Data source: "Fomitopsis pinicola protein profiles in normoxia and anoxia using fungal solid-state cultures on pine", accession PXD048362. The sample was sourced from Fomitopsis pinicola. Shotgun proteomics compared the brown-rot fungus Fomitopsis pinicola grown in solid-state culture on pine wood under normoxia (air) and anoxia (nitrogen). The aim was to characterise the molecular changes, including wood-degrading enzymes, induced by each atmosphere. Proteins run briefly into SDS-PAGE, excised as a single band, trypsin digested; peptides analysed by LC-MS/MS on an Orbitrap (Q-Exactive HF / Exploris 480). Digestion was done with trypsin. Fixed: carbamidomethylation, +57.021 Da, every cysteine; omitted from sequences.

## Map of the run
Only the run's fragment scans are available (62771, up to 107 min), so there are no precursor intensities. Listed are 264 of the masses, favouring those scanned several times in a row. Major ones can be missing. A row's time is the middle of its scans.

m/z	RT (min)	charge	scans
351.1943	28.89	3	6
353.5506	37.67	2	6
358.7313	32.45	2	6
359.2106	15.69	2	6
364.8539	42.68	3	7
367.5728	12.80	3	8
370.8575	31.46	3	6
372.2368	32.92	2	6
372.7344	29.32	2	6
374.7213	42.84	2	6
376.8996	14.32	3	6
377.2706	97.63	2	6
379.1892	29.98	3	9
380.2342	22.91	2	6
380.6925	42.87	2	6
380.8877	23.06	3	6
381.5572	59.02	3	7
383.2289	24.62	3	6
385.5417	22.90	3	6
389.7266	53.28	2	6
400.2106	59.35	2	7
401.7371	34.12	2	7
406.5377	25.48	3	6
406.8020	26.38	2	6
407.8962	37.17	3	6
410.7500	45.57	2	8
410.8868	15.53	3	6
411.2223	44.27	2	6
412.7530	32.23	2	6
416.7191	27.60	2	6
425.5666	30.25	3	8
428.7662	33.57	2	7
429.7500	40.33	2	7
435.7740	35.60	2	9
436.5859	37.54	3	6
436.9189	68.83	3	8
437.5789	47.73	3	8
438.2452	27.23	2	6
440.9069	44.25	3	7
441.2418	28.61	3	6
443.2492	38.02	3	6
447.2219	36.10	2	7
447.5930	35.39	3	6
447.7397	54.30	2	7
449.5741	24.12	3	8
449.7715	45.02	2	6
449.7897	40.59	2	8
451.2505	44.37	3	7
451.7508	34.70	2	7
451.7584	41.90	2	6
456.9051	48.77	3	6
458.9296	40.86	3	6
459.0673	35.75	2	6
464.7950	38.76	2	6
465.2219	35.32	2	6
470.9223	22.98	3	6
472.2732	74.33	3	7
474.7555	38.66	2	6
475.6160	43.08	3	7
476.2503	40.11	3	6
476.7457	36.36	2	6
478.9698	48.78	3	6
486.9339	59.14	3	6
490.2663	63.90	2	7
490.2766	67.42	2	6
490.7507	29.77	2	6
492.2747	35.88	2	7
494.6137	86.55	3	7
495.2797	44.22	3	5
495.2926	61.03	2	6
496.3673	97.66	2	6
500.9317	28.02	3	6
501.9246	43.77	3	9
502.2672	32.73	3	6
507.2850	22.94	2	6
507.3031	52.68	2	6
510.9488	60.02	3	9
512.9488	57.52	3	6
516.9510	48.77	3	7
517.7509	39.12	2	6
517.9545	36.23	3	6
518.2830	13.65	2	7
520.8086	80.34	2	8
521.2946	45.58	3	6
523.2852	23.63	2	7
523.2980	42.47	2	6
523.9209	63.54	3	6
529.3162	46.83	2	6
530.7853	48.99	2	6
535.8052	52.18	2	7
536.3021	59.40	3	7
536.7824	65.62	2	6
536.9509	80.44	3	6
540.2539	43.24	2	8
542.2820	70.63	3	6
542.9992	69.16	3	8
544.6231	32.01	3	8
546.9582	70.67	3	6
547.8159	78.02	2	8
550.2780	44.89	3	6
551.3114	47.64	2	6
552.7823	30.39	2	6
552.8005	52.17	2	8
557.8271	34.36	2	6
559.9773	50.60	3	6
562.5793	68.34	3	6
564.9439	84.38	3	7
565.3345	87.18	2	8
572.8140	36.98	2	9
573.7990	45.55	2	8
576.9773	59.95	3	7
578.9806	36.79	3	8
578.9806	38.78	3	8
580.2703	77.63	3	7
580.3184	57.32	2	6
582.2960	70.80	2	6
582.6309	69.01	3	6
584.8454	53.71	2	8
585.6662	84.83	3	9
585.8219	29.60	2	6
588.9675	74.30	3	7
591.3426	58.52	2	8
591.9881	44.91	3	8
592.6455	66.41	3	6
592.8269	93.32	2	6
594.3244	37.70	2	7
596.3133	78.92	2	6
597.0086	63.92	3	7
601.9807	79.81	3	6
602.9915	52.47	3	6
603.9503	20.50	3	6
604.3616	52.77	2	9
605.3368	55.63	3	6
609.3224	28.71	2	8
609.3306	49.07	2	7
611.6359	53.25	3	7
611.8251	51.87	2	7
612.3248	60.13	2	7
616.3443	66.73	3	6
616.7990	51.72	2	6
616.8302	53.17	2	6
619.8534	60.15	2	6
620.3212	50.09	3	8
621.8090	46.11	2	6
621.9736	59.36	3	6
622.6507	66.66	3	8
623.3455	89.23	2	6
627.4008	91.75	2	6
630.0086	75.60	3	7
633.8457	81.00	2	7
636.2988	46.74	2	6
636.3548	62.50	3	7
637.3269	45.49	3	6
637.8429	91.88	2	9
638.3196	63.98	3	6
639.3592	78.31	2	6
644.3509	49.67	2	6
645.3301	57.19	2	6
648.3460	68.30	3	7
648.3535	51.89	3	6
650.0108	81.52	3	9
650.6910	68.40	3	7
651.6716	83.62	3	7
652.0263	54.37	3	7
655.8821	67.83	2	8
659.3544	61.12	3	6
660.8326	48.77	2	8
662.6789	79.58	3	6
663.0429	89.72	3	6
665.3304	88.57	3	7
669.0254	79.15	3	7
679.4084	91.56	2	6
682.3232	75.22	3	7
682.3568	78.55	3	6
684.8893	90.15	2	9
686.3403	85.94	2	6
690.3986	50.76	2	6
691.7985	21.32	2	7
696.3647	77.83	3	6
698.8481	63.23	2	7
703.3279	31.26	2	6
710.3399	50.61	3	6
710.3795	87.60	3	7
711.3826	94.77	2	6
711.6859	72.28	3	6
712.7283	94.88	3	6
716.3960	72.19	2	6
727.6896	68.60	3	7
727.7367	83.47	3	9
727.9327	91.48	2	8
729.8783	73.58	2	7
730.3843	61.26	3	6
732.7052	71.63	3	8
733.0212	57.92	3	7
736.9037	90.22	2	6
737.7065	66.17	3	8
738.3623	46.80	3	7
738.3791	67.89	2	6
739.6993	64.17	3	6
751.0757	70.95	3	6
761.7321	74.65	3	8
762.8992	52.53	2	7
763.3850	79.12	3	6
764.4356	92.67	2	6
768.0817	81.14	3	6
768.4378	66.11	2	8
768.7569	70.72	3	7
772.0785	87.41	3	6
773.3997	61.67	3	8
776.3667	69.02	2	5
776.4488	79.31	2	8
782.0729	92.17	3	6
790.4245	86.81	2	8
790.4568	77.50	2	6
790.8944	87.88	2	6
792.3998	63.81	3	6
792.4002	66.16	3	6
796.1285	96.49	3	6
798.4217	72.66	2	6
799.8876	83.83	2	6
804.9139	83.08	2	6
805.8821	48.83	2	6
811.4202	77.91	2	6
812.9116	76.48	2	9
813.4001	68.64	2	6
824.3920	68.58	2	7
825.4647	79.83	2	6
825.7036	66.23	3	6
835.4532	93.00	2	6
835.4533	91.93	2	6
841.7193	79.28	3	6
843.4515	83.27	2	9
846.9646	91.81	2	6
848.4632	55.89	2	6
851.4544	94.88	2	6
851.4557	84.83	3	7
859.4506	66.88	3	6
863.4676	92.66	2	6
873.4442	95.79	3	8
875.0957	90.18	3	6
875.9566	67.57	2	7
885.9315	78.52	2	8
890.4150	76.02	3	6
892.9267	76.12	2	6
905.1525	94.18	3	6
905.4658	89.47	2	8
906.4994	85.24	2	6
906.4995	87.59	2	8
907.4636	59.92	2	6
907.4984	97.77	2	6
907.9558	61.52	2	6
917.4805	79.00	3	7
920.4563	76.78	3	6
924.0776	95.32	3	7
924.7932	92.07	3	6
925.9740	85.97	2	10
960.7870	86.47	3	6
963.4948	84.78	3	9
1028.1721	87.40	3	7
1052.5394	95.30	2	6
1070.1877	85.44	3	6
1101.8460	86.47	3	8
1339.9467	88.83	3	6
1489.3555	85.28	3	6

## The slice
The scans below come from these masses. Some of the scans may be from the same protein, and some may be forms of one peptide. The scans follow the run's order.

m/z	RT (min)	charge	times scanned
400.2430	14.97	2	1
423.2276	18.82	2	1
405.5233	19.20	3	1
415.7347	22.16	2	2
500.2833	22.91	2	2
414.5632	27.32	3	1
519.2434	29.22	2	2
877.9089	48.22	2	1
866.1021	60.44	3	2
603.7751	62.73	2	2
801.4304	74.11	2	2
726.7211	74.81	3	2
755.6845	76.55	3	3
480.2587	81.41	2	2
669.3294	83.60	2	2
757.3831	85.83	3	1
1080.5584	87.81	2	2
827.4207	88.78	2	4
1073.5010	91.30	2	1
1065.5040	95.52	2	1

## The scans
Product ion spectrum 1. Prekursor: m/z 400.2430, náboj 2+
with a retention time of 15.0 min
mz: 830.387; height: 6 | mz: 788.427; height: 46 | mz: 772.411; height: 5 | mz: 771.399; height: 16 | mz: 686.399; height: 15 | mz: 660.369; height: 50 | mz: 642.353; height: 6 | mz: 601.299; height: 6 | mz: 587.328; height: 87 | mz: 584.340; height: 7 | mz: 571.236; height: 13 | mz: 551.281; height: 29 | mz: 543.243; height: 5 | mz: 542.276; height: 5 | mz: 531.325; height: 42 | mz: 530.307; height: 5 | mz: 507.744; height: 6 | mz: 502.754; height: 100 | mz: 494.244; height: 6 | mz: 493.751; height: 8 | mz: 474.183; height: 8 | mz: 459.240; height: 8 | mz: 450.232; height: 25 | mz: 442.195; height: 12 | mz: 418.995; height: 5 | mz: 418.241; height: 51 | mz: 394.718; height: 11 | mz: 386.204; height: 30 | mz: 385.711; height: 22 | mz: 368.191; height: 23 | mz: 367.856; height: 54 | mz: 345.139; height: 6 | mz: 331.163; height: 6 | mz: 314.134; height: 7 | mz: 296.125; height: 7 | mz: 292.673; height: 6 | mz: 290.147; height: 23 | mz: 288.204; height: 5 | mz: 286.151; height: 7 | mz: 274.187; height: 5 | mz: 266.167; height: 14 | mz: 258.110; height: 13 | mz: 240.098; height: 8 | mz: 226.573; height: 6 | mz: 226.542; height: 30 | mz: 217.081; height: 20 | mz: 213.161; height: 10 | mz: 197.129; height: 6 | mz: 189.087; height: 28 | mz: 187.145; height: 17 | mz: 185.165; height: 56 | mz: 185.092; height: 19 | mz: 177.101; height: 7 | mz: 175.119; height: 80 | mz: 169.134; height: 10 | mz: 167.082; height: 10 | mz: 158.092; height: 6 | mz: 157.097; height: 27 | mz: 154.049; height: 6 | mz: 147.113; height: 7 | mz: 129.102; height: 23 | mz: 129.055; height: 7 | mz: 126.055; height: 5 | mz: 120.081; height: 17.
Ranked matches:
  LVGQVQR, 0.90
Ion assignments: 158.092: y1-NH3 | 175.119: y1 | 185.165: a2 | 213.161: b2 | 286.151: y2-NH3 | 530.307: y4 | 587.328: y5 | 686.399: y6
Probable co-eluting peptide: VPSEQEIKDR, charge 3, m/z 400.88; its peaks: 197.129: b2 | 290.147: y2 | 418.241: y3 | 531.325: y4 | 660.369: y5 | 788.427: y6

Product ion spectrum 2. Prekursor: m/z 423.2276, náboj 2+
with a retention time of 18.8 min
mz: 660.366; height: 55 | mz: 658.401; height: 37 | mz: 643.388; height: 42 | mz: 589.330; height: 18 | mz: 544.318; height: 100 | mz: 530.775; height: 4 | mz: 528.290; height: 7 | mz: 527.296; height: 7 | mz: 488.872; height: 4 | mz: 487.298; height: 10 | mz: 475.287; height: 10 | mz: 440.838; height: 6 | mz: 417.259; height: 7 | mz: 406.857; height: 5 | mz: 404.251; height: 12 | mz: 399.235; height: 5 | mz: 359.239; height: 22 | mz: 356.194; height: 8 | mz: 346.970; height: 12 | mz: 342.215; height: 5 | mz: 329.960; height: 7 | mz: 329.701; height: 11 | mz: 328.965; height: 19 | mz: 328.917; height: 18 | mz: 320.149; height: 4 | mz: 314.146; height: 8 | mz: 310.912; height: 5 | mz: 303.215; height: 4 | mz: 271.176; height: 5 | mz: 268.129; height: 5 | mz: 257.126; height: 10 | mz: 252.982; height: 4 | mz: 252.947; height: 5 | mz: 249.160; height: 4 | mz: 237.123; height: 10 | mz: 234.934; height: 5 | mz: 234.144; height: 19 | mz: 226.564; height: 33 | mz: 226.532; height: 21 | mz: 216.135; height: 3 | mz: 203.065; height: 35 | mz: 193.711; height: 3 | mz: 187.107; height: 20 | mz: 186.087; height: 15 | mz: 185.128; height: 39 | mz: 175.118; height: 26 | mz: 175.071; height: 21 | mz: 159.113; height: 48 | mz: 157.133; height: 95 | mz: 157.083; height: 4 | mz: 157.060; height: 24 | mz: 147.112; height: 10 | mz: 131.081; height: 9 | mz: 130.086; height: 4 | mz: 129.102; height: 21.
Ranked matches:
  SDVGQALR, 0.98
Ion assignments: 175.071: a2 | 175.118: y1 | 203.065: b2 | 257.126: int(GQA) | 271.176: y2-NH3 | 342.215: y3-NH3 | 356.194: int(VGQA) | 359.239: y3 | 487.298: y4 | 527.296: y5-NH3 | 544.318: y5 | 643.388: y6

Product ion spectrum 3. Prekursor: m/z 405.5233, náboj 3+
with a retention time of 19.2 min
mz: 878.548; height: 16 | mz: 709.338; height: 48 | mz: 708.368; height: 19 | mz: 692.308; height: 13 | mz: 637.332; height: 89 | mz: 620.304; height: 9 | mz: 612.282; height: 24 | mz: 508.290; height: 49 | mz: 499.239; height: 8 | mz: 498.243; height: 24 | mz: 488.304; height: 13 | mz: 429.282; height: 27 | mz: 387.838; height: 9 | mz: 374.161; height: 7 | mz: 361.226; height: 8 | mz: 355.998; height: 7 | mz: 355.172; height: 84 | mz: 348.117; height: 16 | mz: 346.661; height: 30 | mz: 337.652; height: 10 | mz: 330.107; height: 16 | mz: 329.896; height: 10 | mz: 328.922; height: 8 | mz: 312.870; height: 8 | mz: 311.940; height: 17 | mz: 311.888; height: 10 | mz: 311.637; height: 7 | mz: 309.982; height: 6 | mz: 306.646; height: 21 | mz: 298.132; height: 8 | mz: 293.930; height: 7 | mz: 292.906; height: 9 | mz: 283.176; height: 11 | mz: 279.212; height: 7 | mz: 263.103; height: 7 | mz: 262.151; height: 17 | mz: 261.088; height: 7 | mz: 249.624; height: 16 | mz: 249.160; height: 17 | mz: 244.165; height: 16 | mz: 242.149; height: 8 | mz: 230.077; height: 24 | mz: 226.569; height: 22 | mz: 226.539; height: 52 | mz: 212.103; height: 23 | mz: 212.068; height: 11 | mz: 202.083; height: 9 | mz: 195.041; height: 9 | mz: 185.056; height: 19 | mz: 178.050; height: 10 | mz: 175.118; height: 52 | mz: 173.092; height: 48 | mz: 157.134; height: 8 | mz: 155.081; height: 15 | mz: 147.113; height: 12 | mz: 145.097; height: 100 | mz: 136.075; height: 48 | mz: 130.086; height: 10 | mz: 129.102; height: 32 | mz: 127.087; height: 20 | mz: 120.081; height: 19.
Ranked matches:
  DNYLPNHADR, 0.99
Ion assignments: 136.075: imm(Y) | 175.118: y1 | 202.083: a2 | 212.068: b2-H2O | 230.077: b2 | 249.624: y4++ | 298.132: y5-NH3++ | 306.646: y5++ | 346.661: y6-NH3++ | 355.172: y6++ | 498.243: y4 | 612.282: y5 | 692.308: y6-NH3 | 709.338: y6

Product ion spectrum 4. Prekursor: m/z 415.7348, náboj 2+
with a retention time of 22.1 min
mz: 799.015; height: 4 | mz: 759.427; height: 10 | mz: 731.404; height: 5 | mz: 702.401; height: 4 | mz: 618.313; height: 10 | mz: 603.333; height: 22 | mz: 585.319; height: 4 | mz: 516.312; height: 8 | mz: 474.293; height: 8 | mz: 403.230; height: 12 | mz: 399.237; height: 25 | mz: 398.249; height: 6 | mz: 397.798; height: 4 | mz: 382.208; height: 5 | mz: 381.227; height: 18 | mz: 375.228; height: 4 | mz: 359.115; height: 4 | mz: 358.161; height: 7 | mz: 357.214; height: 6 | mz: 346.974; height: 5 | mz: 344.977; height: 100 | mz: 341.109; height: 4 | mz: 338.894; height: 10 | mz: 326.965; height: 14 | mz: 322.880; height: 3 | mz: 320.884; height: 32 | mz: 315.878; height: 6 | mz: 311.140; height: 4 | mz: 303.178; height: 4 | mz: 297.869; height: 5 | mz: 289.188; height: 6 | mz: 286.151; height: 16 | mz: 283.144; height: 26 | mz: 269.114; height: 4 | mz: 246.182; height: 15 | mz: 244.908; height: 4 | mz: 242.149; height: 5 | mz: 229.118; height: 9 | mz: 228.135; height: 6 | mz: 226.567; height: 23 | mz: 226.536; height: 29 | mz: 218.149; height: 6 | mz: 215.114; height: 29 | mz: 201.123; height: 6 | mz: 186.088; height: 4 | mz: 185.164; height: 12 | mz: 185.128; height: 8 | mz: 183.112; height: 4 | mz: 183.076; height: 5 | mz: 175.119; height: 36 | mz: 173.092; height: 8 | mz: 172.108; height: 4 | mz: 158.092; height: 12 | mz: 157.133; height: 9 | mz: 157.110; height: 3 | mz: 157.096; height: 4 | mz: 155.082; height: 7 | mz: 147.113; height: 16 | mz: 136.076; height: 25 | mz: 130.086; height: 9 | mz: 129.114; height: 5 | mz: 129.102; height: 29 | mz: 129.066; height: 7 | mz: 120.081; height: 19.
Ranked matches:
  AGVEVEVK, 0.90
Ion assignments: 129.066: b2 | 129.102: y1-H2O | 130.086: y1-NH3 | 147.113: y1 | 228.135: b3 | 246.182: y2 | 357.214: y3-H2O | 375.228: y3 | 474.293: y4 | 585.319: y5-H2O | 603.333: y5 | 702.401: y6 | 759.427: y7

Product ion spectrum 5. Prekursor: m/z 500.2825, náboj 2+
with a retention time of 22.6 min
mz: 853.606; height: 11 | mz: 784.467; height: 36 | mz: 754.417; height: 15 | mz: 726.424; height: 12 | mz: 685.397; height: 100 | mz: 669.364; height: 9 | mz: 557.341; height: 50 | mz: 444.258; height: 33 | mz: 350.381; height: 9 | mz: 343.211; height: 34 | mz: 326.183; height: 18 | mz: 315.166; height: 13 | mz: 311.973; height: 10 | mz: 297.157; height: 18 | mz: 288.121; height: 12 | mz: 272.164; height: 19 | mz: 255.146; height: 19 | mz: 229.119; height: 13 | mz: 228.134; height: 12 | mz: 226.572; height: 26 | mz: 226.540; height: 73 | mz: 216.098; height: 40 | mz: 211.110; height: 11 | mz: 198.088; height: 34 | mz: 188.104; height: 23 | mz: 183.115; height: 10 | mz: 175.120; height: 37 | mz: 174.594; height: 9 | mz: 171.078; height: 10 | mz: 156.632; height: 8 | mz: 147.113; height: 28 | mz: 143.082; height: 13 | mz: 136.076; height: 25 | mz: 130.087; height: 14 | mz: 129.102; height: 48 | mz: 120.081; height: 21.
Ranked matches:
  NTVQLTPAR, 0.99
Ion assignments: 175.120: y1 | 188.104: a2 | 198.088: b2-H2O | 216.098: b2 | 228.134: int(VQ) | 297.157: b3-H2O | 315.166: b3 | 326.183: y3-NH3 | 343.211: y3 | 444.258: y4 | 557.341: y5 | 685.397: y6 | 754.417: b7 | 784.467: y7

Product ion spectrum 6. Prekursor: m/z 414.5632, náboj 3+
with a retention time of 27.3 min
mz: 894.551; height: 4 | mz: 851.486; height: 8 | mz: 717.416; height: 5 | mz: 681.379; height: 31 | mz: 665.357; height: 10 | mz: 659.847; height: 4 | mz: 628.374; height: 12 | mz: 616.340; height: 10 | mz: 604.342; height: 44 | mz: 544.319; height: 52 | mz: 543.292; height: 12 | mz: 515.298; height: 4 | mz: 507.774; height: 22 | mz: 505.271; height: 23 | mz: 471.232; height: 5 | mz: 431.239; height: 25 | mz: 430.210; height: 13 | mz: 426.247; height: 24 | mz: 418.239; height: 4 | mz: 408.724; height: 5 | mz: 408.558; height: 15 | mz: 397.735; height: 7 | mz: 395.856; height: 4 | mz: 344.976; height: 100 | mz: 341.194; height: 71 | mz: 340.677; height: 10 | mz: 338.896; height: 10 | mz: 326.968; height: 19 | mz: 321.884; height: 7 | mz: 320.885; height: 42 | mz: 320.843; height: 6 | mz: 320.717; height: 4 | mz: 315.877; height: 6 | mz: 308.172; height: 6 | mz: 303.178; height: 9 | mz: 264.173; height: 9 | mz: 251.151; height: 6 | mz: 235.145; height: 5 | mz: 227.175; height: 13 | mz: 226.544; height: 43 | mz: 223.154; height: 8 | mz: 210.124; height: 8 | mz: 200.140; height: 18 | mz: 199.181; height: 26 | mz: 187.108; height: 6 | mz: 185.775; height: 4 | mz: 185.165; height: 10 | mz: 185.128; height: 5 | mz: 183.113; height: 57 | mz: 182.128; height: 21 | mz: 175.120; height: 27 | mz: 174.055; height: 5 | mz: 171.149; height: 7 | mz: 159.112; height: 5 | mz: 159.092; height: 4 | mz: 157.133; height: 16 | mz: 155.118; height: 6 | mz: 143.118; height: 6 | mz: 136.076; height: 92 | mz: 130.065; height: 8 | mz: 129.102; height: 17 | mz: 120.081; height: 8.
Ranked matches:
  QVYGIHLQQR, 0.99
Ion assignments: 136.076: imm(Y) | 175.120: y1 | 200.140: a2 | 210.124: b2-H2O | 223.154: int(IH-CO) | 251.151: int(IH) | 303.178: y2 | 308.172: int(GIH) | 340.677: b6-H2O++ | 341.194: y5++ | 397.735: y6++ | 408.558: p-H2O+++ | 426.247: y7++ | 430.210: b4-H2O | 431.239: y3 | 507.774: y8++ | 543.292: b5-H2O | 544.319: y4 | 681.379: y5 | 851.486: y7

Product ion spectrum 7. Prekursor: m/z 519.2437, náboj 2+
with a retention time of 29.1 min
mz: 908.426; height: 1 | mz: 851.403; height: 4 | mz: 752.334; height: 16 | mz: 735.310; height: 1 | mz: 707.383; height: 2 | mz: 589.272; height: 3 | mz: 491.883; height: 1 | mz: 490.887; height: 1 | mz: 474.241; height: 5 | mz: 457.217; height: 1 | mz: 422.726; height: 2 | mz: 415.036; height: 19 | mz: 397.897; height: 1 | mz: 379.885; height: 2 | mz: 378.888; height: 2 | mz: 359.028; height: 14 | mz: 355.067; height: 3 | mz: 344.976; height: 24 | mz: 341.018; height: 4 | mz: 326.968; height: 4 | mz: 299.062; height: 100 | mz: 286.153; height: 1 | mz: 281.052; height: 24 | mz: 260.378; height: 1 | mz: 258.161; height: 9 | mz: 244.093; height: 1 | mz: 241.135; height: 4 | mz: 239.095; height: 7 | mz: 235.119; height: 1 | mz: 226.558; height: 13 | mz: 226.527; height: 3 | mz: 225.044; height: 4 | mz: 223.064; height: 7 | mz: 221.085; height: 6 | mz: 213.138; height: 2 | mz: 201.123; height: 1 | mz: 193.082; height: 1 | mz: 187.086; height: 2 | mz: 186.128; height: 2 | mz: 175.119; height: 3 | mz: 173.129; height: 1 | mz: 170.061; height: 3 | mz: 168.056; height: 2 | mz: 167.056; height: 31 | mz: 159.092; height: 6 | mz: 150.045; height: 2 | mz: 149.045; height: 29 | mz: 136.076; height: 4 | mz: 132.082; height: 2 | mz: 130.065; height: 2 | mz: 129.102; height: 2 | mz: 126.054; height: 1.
Ranked matches:
  WVYDNGGAR, 0.90
Ion assignments: 136.076: imm(Y) | 159.092: imm(W) | 175.119: y1 | 258.161: a2 | 286.153: b2 | 457.217: y5-NH3 | 474.241: y5 | 589.272: y6 | 735.310: b6 | 752.334: y7 | 851.403: y8

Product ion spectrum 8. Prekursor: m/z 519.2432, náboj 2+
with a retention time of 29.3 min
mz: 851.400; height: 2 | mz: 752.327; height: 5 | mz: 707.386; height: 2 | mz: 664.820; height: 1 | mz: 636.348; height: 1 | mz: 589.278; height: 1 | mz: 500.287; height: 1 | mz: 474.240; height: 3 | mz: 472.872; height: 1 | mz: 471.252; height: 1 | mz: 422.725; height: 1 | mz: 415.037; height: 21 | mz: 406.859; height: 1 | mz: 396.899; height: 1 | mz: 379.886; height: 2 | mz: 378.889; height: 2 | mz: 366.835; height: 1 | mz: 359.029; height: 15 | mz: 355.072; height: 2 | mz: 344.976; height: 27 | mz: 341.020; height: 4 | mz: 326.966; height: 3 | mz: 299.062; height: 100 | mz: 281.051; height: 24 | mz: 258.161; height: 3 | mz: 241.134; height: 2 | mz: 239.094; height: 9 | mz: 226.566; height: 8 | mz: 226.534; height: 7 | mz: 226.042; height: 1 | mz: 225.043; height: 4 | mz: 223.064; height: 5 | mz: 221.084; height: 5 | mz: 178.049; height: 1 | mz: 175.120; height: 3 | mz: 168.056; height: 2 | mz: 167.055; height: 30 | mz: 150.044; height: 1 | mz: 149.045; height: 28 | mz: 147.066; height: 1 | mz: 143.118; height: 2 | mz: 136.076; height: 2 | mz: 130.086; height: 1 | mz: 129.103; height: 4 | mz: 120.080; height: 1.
The same precursor as scan 7 and at about the same time. Recurring here: scan 7's y1, y5, y6, y7 and y8.
Ranked matches:
  WVYDNGGAR, 0.90
Ion assignments: 136.076: imm(Y) | 175.120: y1 | 258.161: a2 | 474.240: y5 | 589.278: y6 | 752.327: y7 | 851.400: y8

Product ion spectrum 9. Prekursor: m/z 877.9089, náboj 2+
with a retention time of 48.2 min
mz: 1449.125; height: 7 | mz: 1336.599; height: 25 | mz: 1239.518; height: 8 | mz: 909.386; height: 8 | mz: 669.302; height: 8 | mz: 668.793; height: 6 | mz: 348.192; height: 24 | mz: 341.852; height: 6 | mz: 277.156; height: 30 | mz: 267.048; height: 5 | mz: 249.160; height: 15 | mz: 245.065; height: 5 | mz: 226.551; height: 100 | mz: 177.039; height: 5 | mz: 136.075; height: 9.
Ranked matches:
  YLAAPSGSVMDEQCVK, 0.90
Ion assignments: 136.075: imm(Y) | 249.160: a2 | 277.156: b2 | 348.192: b3 | 668.793: y12++ | 909.386: y7 | 1239.518: y11 | 1336.599: y12

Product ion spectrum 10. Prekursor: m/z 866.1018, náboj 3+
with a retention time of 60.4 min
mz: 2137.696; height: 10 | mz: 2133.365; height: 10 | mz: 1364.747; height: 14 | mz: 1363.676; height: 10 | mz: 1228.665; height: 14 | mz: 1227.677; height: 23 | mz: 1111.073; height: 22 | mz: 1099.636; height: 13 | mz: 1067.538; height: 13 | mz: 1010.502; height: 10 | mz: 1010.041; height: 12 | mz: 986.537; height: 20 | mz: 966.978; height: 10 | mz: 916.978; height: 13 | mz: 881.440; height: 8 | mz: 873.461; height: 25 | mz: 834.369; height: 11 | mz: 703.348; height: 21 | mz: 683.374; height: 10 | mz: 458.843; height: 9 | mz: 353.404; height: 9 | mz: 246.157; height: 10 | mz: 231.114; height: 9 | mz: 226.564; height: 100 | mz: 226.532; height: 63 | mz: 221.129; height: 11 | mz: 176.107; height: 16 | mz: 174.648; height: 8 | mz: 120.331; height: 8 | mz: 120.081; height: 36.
Ranked matches:
  FTQSNSVAYAYHGAIIGIGAGQQSR, 0.90
Ion assignments: 120.081: imm(F) | 221.129: a2 | 231.114: b2-H2O | 703.348: y7 | 873.461: y9 | 881.440: y17++ | 916.978: y18++ | 966.978: b19-H2O++ | 986.537: y10 | 1010.041: y20++ | 1099.636: y11 | 1227.677: y13 | 1364.747: y14

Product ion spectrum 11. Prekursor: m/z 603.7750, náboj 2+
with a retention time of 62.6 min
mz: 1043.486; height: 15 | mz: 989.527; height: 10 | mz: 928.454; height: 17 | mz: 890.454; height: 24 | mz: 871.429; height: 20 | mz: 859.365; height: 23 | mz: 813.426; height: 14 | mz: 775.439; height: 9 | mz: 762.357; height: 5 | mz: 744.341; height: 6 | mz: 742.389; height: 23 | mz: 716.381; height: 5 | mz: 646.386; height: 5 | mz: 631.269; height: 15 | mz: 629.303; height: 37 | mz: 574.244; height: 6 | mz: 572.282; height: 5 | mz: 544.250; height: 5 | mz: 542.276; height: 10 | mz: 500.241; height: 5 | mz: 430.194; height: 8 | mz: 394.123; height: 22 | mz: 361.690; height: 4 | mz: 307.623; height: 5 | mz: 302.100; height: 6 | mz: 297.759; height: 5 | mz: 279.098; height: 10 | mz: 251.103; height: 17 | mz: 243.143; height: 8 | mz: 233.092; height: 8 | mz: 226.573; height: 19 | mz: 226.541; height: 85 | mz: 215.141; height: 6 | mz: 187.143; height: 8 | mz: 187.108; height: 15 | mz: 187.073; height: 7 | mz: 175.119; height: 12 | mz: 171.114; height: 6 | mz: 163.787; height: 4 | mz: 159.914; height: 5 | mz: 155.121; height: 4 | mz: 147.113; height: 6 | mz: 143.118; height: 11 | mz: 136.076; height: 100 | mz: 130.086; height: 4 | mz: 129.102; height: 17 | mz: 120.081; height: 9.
Ranked matches:
  YDDAISGYFR, 0.99
Ion assignments: 120.081: imm(F) | 136.076: imm(Y) | 175.119: y1 | 187.073: int(DA) | 251.103: a2 | 279.098: b2 | 302.100: int(DDA) | 394.123: b3 | 542.276: y4 | 629.303: y5 | 742.389: y6 | 813.426: y7 | 928.454: y8 | 1043.486: y9

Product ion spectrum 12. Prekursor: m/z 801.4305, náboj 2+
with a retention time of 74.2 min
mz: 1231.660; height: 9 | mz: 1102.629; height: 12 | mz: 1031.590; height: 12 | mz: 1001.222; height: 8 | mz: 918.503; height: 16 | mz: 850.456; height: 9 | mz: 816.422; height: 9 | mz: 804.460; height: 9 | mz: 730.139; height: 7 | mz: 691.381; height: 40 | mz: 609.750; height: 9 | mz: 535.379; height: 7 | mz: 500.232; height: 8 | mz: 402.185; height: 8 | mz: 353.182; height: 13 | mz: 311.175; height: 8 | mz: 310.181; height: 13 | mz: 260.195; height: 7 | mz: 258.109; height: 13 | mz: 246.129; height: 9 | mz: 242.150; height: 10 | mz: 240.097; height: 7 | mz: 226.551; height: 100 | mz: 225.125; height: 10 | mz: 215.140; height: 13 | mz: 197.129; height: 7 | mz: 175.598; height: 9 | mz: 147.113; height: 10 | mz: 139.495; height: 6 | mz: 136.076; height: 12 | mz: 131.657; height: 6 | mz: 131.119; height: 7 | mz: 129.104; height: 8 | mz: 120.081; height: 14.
Ranked matches:
  ELQEALNLPAAASFK, 0.98
Ion assignments: 120.081: imm(F) | 129.104: y1-H2O | 147.113: y1 | 215.140: a2 | 225.125: b2-H2O | 353.182: b3-H2O | 500.232: b4 | 691.381: y7 | 804.460: y8 | 918.503: y9 | 1031.590: y10 | 1102.629: y11 | 1231.660: y12

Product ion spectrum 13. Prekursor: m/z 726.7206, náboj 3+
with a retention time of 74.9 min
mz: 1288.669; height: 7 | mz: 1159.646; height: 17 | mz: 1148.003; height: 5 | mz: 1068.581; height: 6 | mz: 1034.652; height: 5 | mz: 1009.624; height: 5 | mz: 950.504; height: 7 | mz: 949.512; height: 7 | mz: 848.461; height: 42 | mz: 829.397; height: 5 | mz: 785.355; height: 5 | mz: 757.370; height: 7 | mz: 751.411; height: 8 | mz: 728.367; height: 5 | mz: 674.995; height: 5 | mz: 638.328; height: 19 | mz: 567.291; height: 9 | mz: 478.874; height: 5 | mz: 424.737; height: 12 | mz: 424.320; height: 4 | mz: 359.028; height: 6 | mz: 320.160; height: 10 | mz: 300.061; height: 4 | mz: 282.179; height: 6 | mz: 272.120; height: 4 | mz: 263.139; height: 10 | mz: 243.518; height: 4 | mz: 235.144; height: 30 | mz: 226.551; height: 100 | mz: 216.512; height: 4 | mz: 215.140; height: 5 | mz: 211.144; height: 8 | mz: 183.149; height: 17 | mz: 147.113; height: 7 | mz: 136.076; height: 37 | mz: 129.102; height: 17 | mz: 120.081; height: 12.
Ranked matches:
  VYGVDDLKEPLTPLASAYAR, 0.90
Ion assignments: 136.076: imm(Y) | 183.149: int(PL-CO) | 211.144: int(PL) | 215.140: int(LT) | 235.144: a2 | 263.139: b2 | 282.179: int(PLA) | 320.160: b3 | 424.737: y8++ | 567.291: y5 | 638.328: y6 | 751.411: y7 | 848.461: y8 | 949.512: y9 | 1159.646: y11

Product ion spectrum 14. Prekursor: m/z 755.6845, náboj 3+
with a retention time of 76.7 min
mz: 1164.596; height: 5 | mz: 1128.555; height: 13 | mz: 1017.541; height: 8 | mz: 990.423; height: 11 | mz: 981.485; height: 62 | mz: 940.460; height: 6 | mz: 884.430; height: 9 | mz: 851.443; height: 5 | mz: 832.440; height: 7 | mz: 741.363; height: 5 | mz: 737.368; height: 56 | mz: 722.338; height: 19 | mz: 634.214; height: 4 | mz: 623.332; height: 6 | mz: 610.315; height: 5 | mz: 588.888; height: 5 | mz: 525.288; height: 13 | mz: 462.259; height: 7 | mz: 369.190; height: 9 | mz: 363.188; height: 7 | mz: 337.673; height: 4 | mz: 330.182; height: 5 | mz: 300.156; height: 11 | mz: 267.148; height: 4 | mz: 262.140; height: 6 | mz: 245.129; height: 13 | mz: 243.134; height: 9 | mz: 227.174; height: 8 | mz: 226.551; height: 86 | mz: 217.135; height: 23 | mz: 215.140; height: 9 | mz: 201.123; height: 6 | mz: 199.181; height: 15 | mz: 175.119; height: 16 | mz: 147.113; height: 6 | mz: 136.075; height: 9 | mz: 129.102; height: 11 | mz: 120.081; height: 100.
Ranked matches:
  LEGVACSSDAFFPFPDNVHR, 0.90
Ion assignments: 120.081: imm(F) | 175.119: y1 | 215.140: a2 | 217.135: int(FP-CO) | 243.134: b2 | 245.129: int(FP) | 300.156: b3 | 369.190: y6++ | 525.288: y4 | 722.338: y12-H2O++ | 737.368: y6 | 884.430: y7 | 981.485: y8 | 990.423: b10 | 1128.555: y9

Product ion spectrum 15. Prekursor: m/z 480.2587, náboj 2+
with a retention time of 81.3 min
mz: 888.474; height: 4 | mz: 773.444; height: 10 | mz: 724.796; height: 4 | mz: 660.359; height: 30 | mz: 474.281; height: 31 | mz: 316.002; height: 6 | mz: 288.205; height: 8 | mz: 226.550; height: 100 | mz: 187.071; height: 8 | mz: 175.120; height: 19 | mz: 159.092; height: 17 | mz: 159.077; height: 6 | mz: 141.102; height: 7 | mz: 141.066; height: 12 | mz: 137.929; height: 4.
Ranked matches:
  ADLWWLR, 0.99
Ion assignments: 159.077: a2 | 159.092: imm(W) | 175.120: y1 | 187.071: b2 | 288.205: y2 | 474.281: y3 | 660.359: y4 | 773.444: y5 | 888.474: y6

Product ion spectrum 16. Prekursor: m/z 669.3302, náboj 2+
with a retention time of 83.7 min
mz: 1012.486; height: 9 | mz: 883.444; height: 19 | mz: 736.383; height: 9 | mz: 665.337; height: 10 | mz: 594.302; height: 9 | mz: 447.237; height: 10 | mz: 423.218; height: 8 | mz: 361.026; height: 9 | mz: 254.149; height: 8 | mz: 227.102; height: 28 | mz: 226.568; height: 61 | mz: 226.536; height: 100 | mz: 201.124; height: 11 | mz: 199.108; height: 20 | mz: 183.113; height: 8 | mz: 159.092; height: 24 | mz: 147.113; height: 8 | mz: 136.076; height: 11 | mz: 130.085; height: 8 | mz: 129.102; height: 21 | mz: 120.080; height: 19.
Ranked matches:
  LDPEFAAFWNK, 0.99
Ion assignments: 120.080: imm(F) | 129.102: y1-H2O | 130.085: y1-NH3 | 147.113: y1 | 159.092: imm(W) | 201.124: a2 | 447.237: y3 | 594.302: y4 | 665.337: y5 | 736.383: y6 | 883.444: y7 | 1012.486: y8

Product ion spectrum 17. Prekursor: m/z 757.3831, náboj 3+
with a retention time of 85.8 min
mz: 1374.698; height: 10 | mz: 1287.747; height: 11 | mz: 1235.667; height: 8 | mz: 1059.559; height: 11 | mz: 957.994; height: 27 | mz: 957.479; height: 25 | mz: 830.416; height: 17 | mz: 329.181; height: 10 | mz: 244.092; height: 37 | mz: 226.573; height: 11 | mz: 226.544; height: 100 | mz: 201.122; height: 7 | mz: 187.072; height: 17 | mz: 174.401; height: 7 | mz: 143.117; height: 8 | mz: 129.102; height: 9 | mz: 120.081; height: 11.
Ranked matches:
  DAGIPIDDVSDITKAPEMLGGR, 0.90
Ion assignments: 187.072: b2 | 244.092: b3 | 830.416: y8 | 957.479: y18++ | 1059.559: y10 | 1374.698: y13

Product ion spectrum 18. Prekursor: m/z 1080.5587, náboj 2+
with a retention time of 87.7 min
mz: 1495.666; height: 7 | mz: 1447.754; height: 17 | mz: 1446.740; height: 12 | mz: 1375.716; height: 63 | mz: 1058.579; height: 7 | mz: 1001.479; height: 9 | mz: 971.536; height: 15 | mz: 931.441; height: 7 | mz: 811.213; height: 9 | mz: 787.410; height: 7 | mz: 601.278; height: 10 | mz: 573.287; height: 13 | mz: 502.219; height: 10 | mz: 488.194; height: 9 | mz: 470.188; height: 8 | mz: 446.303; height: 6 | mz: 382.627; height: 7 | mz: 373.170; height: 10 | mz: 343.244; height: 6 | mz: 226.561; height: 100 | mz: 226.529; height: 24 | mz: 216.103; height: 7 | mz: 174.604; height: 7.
Ranked matches:
  EVSDGIIAPGYSPEALDVLSK, 0.90
Ion assignments: 373.170: int(SDGI) | 446.303: y4 | 470.188: b5-H2O | 488.194: b5 | 573.287: a6 | 601.278: b6 | 971.536: y9 | 1058.579: y10 | 1375.716: y13 | 1446.740: y14 | 1447.754: y14 isotope

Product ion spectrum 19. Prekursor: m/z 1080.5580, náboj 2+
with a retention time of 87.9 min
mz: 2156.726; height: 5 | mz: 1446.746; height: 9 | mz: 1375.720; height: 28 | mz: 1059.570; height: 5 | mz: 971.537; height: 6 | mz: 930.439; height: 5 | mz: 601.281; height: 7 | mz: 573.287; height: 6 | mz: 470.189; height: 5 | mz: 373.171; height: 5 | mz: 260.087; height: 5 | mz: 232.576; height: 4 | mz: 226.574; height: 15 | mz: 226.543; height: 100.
The same precursor as scan 18 and at about the same time. Recurring here: scan 18's b6, y9, y13 and y14.
Ranked matches:
  EVSDGIIAPGYSPEALDVLSK, 0.60
  other, 0.40
Ion assignments: 260.087: int(SDG) | 373.171: int(SDGI) | 470.189: b5-H2O | 573.287: a6 | 601.281: b6 | 971.537: y9 | 1375.720: y13 | 1446.746: y14

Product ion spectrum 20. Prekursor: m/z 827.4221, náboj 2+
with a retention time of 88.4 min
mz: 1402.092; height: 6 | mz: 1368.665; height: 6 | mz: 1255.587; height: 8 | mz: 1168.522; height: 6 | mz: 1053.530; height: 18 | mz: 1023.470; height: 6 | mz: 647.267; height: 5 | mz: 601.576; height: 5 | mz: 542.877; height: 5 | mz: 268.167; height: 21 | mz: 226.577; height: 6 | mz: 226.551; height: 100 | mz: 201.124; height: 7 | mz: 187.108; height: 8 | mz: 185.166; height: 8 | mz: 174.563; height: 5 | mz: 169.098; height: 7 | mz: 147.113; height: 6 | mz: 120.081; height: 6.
Ranked matches:
  VSVLSDPADYAEFLK, 0.90
Ion assignments: 120.081: imm(F) | 147.113: y1 | 169.098: b2-H2O | 187.108: b2 | 268.167: b3-H2O | 647.267: int(PADYAE) | 1053.530: y9 | 1255.587: y11 | 1368.665: y12

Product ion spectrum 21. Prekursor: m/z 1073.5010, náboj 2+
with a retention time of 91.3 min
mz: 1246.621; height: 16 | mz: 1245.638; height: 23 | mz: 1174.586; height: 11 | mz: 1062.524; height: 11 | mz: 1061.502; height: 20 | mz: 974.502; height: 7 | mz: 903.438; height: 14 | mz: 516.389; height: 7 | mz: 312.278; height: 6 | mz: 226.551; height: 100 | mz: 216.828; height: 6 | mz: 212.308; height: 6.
Ranked matches:
  M(ox)SSFGDFIALSAPCDLATAR, 0.60
  other, 0.40
Ion assignments: 903.438: y8 | 1061.502: y10 | 1174.586: y11 | 1245.638: y12

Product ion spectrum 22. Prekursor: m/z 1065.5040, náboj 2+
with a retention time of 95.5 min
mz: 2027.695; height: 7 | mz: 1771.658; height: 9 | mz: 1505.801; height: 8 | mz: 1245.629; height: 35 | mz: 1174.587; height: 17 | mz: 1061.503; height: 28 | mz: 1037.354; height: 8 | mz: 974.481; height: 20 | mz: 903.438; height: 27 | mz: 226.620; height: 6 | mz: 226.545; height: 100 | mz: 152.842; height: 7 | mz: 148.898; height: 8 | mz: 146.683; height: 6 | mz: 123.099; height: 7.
Ranked matches:
  MSSFGDFIALSAPCDLATAR, 0.90
Ion assignments: 903.438: y8 | 974.481: y9 | 1061.503: y10 | 1174.587: y11 | 1245.629: y12 | 1505.801: y14

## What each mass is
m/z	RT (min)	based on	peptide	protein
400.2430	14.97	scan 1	LVGQVQR	MGS-like domain-containing protein (S8ECN6)
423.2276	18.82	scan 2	SDVGQALR	MGS-like domain-containing protein (S8ECN6)
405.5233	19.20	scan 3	DNYLPNHADR	Alpha/beta hydrolase fold-3 domain-containing protein (S8EJG8)
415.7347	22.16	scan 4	AGVEVEVK	Alpha/beta hydrolase fold-3 domain-containing protein (S8EJG8)
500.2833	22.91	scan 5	NTVQLTPAR	Alpha/beta hydrolase fold-3 domain-containing protein (S8EJG8)
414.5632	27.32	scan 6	QVYGIHLQQR	MGS-like domain-containing protein (S8ECN6)
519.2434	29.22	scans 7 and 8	WVYDNGGAR	Alpha/beta hydrolase fold-3 domain-containing protein (S8EJG8)
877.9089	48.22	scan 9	YLAAPSGSVMDEQCVK	MGS-like domain-containing protein (S8ECN6)
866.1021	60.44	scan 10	FTQSNSVAYAYHGAIIGIGAGQQSR	MGS-like domain-containing protein (S8ECN6)
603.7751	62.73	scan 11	YDDAISGYFR	MGS-like domain-containing protein (S8ECN6)
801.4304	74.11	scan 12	ELQEALNLPAAASFK	MGS-like domain-containing protein (S8ECN6)
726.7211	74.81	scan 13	VYGVDDLKEPLTPLASAYAR	MGS-like domain-containing protein (S8ECN6)
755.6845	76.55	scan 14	LEGVACSSDAFFPFPDNVHR	MGS-like domain-containing protein (S8ECN6)
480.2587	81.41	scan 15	ADLWWLR	MGS-like domain-containing protein (S8ECN6)
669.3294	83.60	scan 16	LDPEFAAFWNK	Alpha/beta hydrolase fold-3 domain-containing protein (S8EJG8)
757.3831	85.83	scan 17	DAGIPIDDVSDITKAPEMLGGR	MGS-like domain-containing protein (S8ECN6)
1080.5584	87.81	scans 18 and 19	EVSDGIIAPGYSPEALDVLSK	MGS-like domain-containing protein (S8ECN6)
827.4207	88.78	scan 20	VSVLSDPADYAEFLK	MGS-like domain-containing protein (S8ECN6)
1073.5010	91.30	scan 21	M(ox)SSFGDFIALSAPCDLATAR (uncertain)	MGS-like domain-containing protein (S8ECN6), if the peptide is right
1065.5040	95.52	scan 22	MSSFGDFIALSAPCDLATAR	MGS-like domain-containing protein (S8ECN6)

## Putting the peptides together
- Scans 1, 2, 6, 9, 10, 11, 12, 13, 14, 15, 17, 18, 20 and 22: 14 peptides of MGS-like domain-containing protein (FOMPIDRAFT_1060110, S8ECN6, Fomitopsis schrenkii). These scans cover residues 42-63, 141-155, 162-169, 183-192, 205-211, 260-274, 294-313, 320-339, 344-364, 388-397, 435-459, 470-476, 541-560 and 568-583 of its 602 residues. Scans 19 and 21 may belong here too.
- Scans 3, 4, 5, 7, 8 and 16: 5 peptides of Alpha/beta hydrolase fold-3 domain-containing protein (FOMPIDRAFT_1113649, S8EJG8, Fomitopsis schrenkii). These scans cover residues 22-32, 157-165, 230-238, 244-253 and 298-305 of its 343 residues.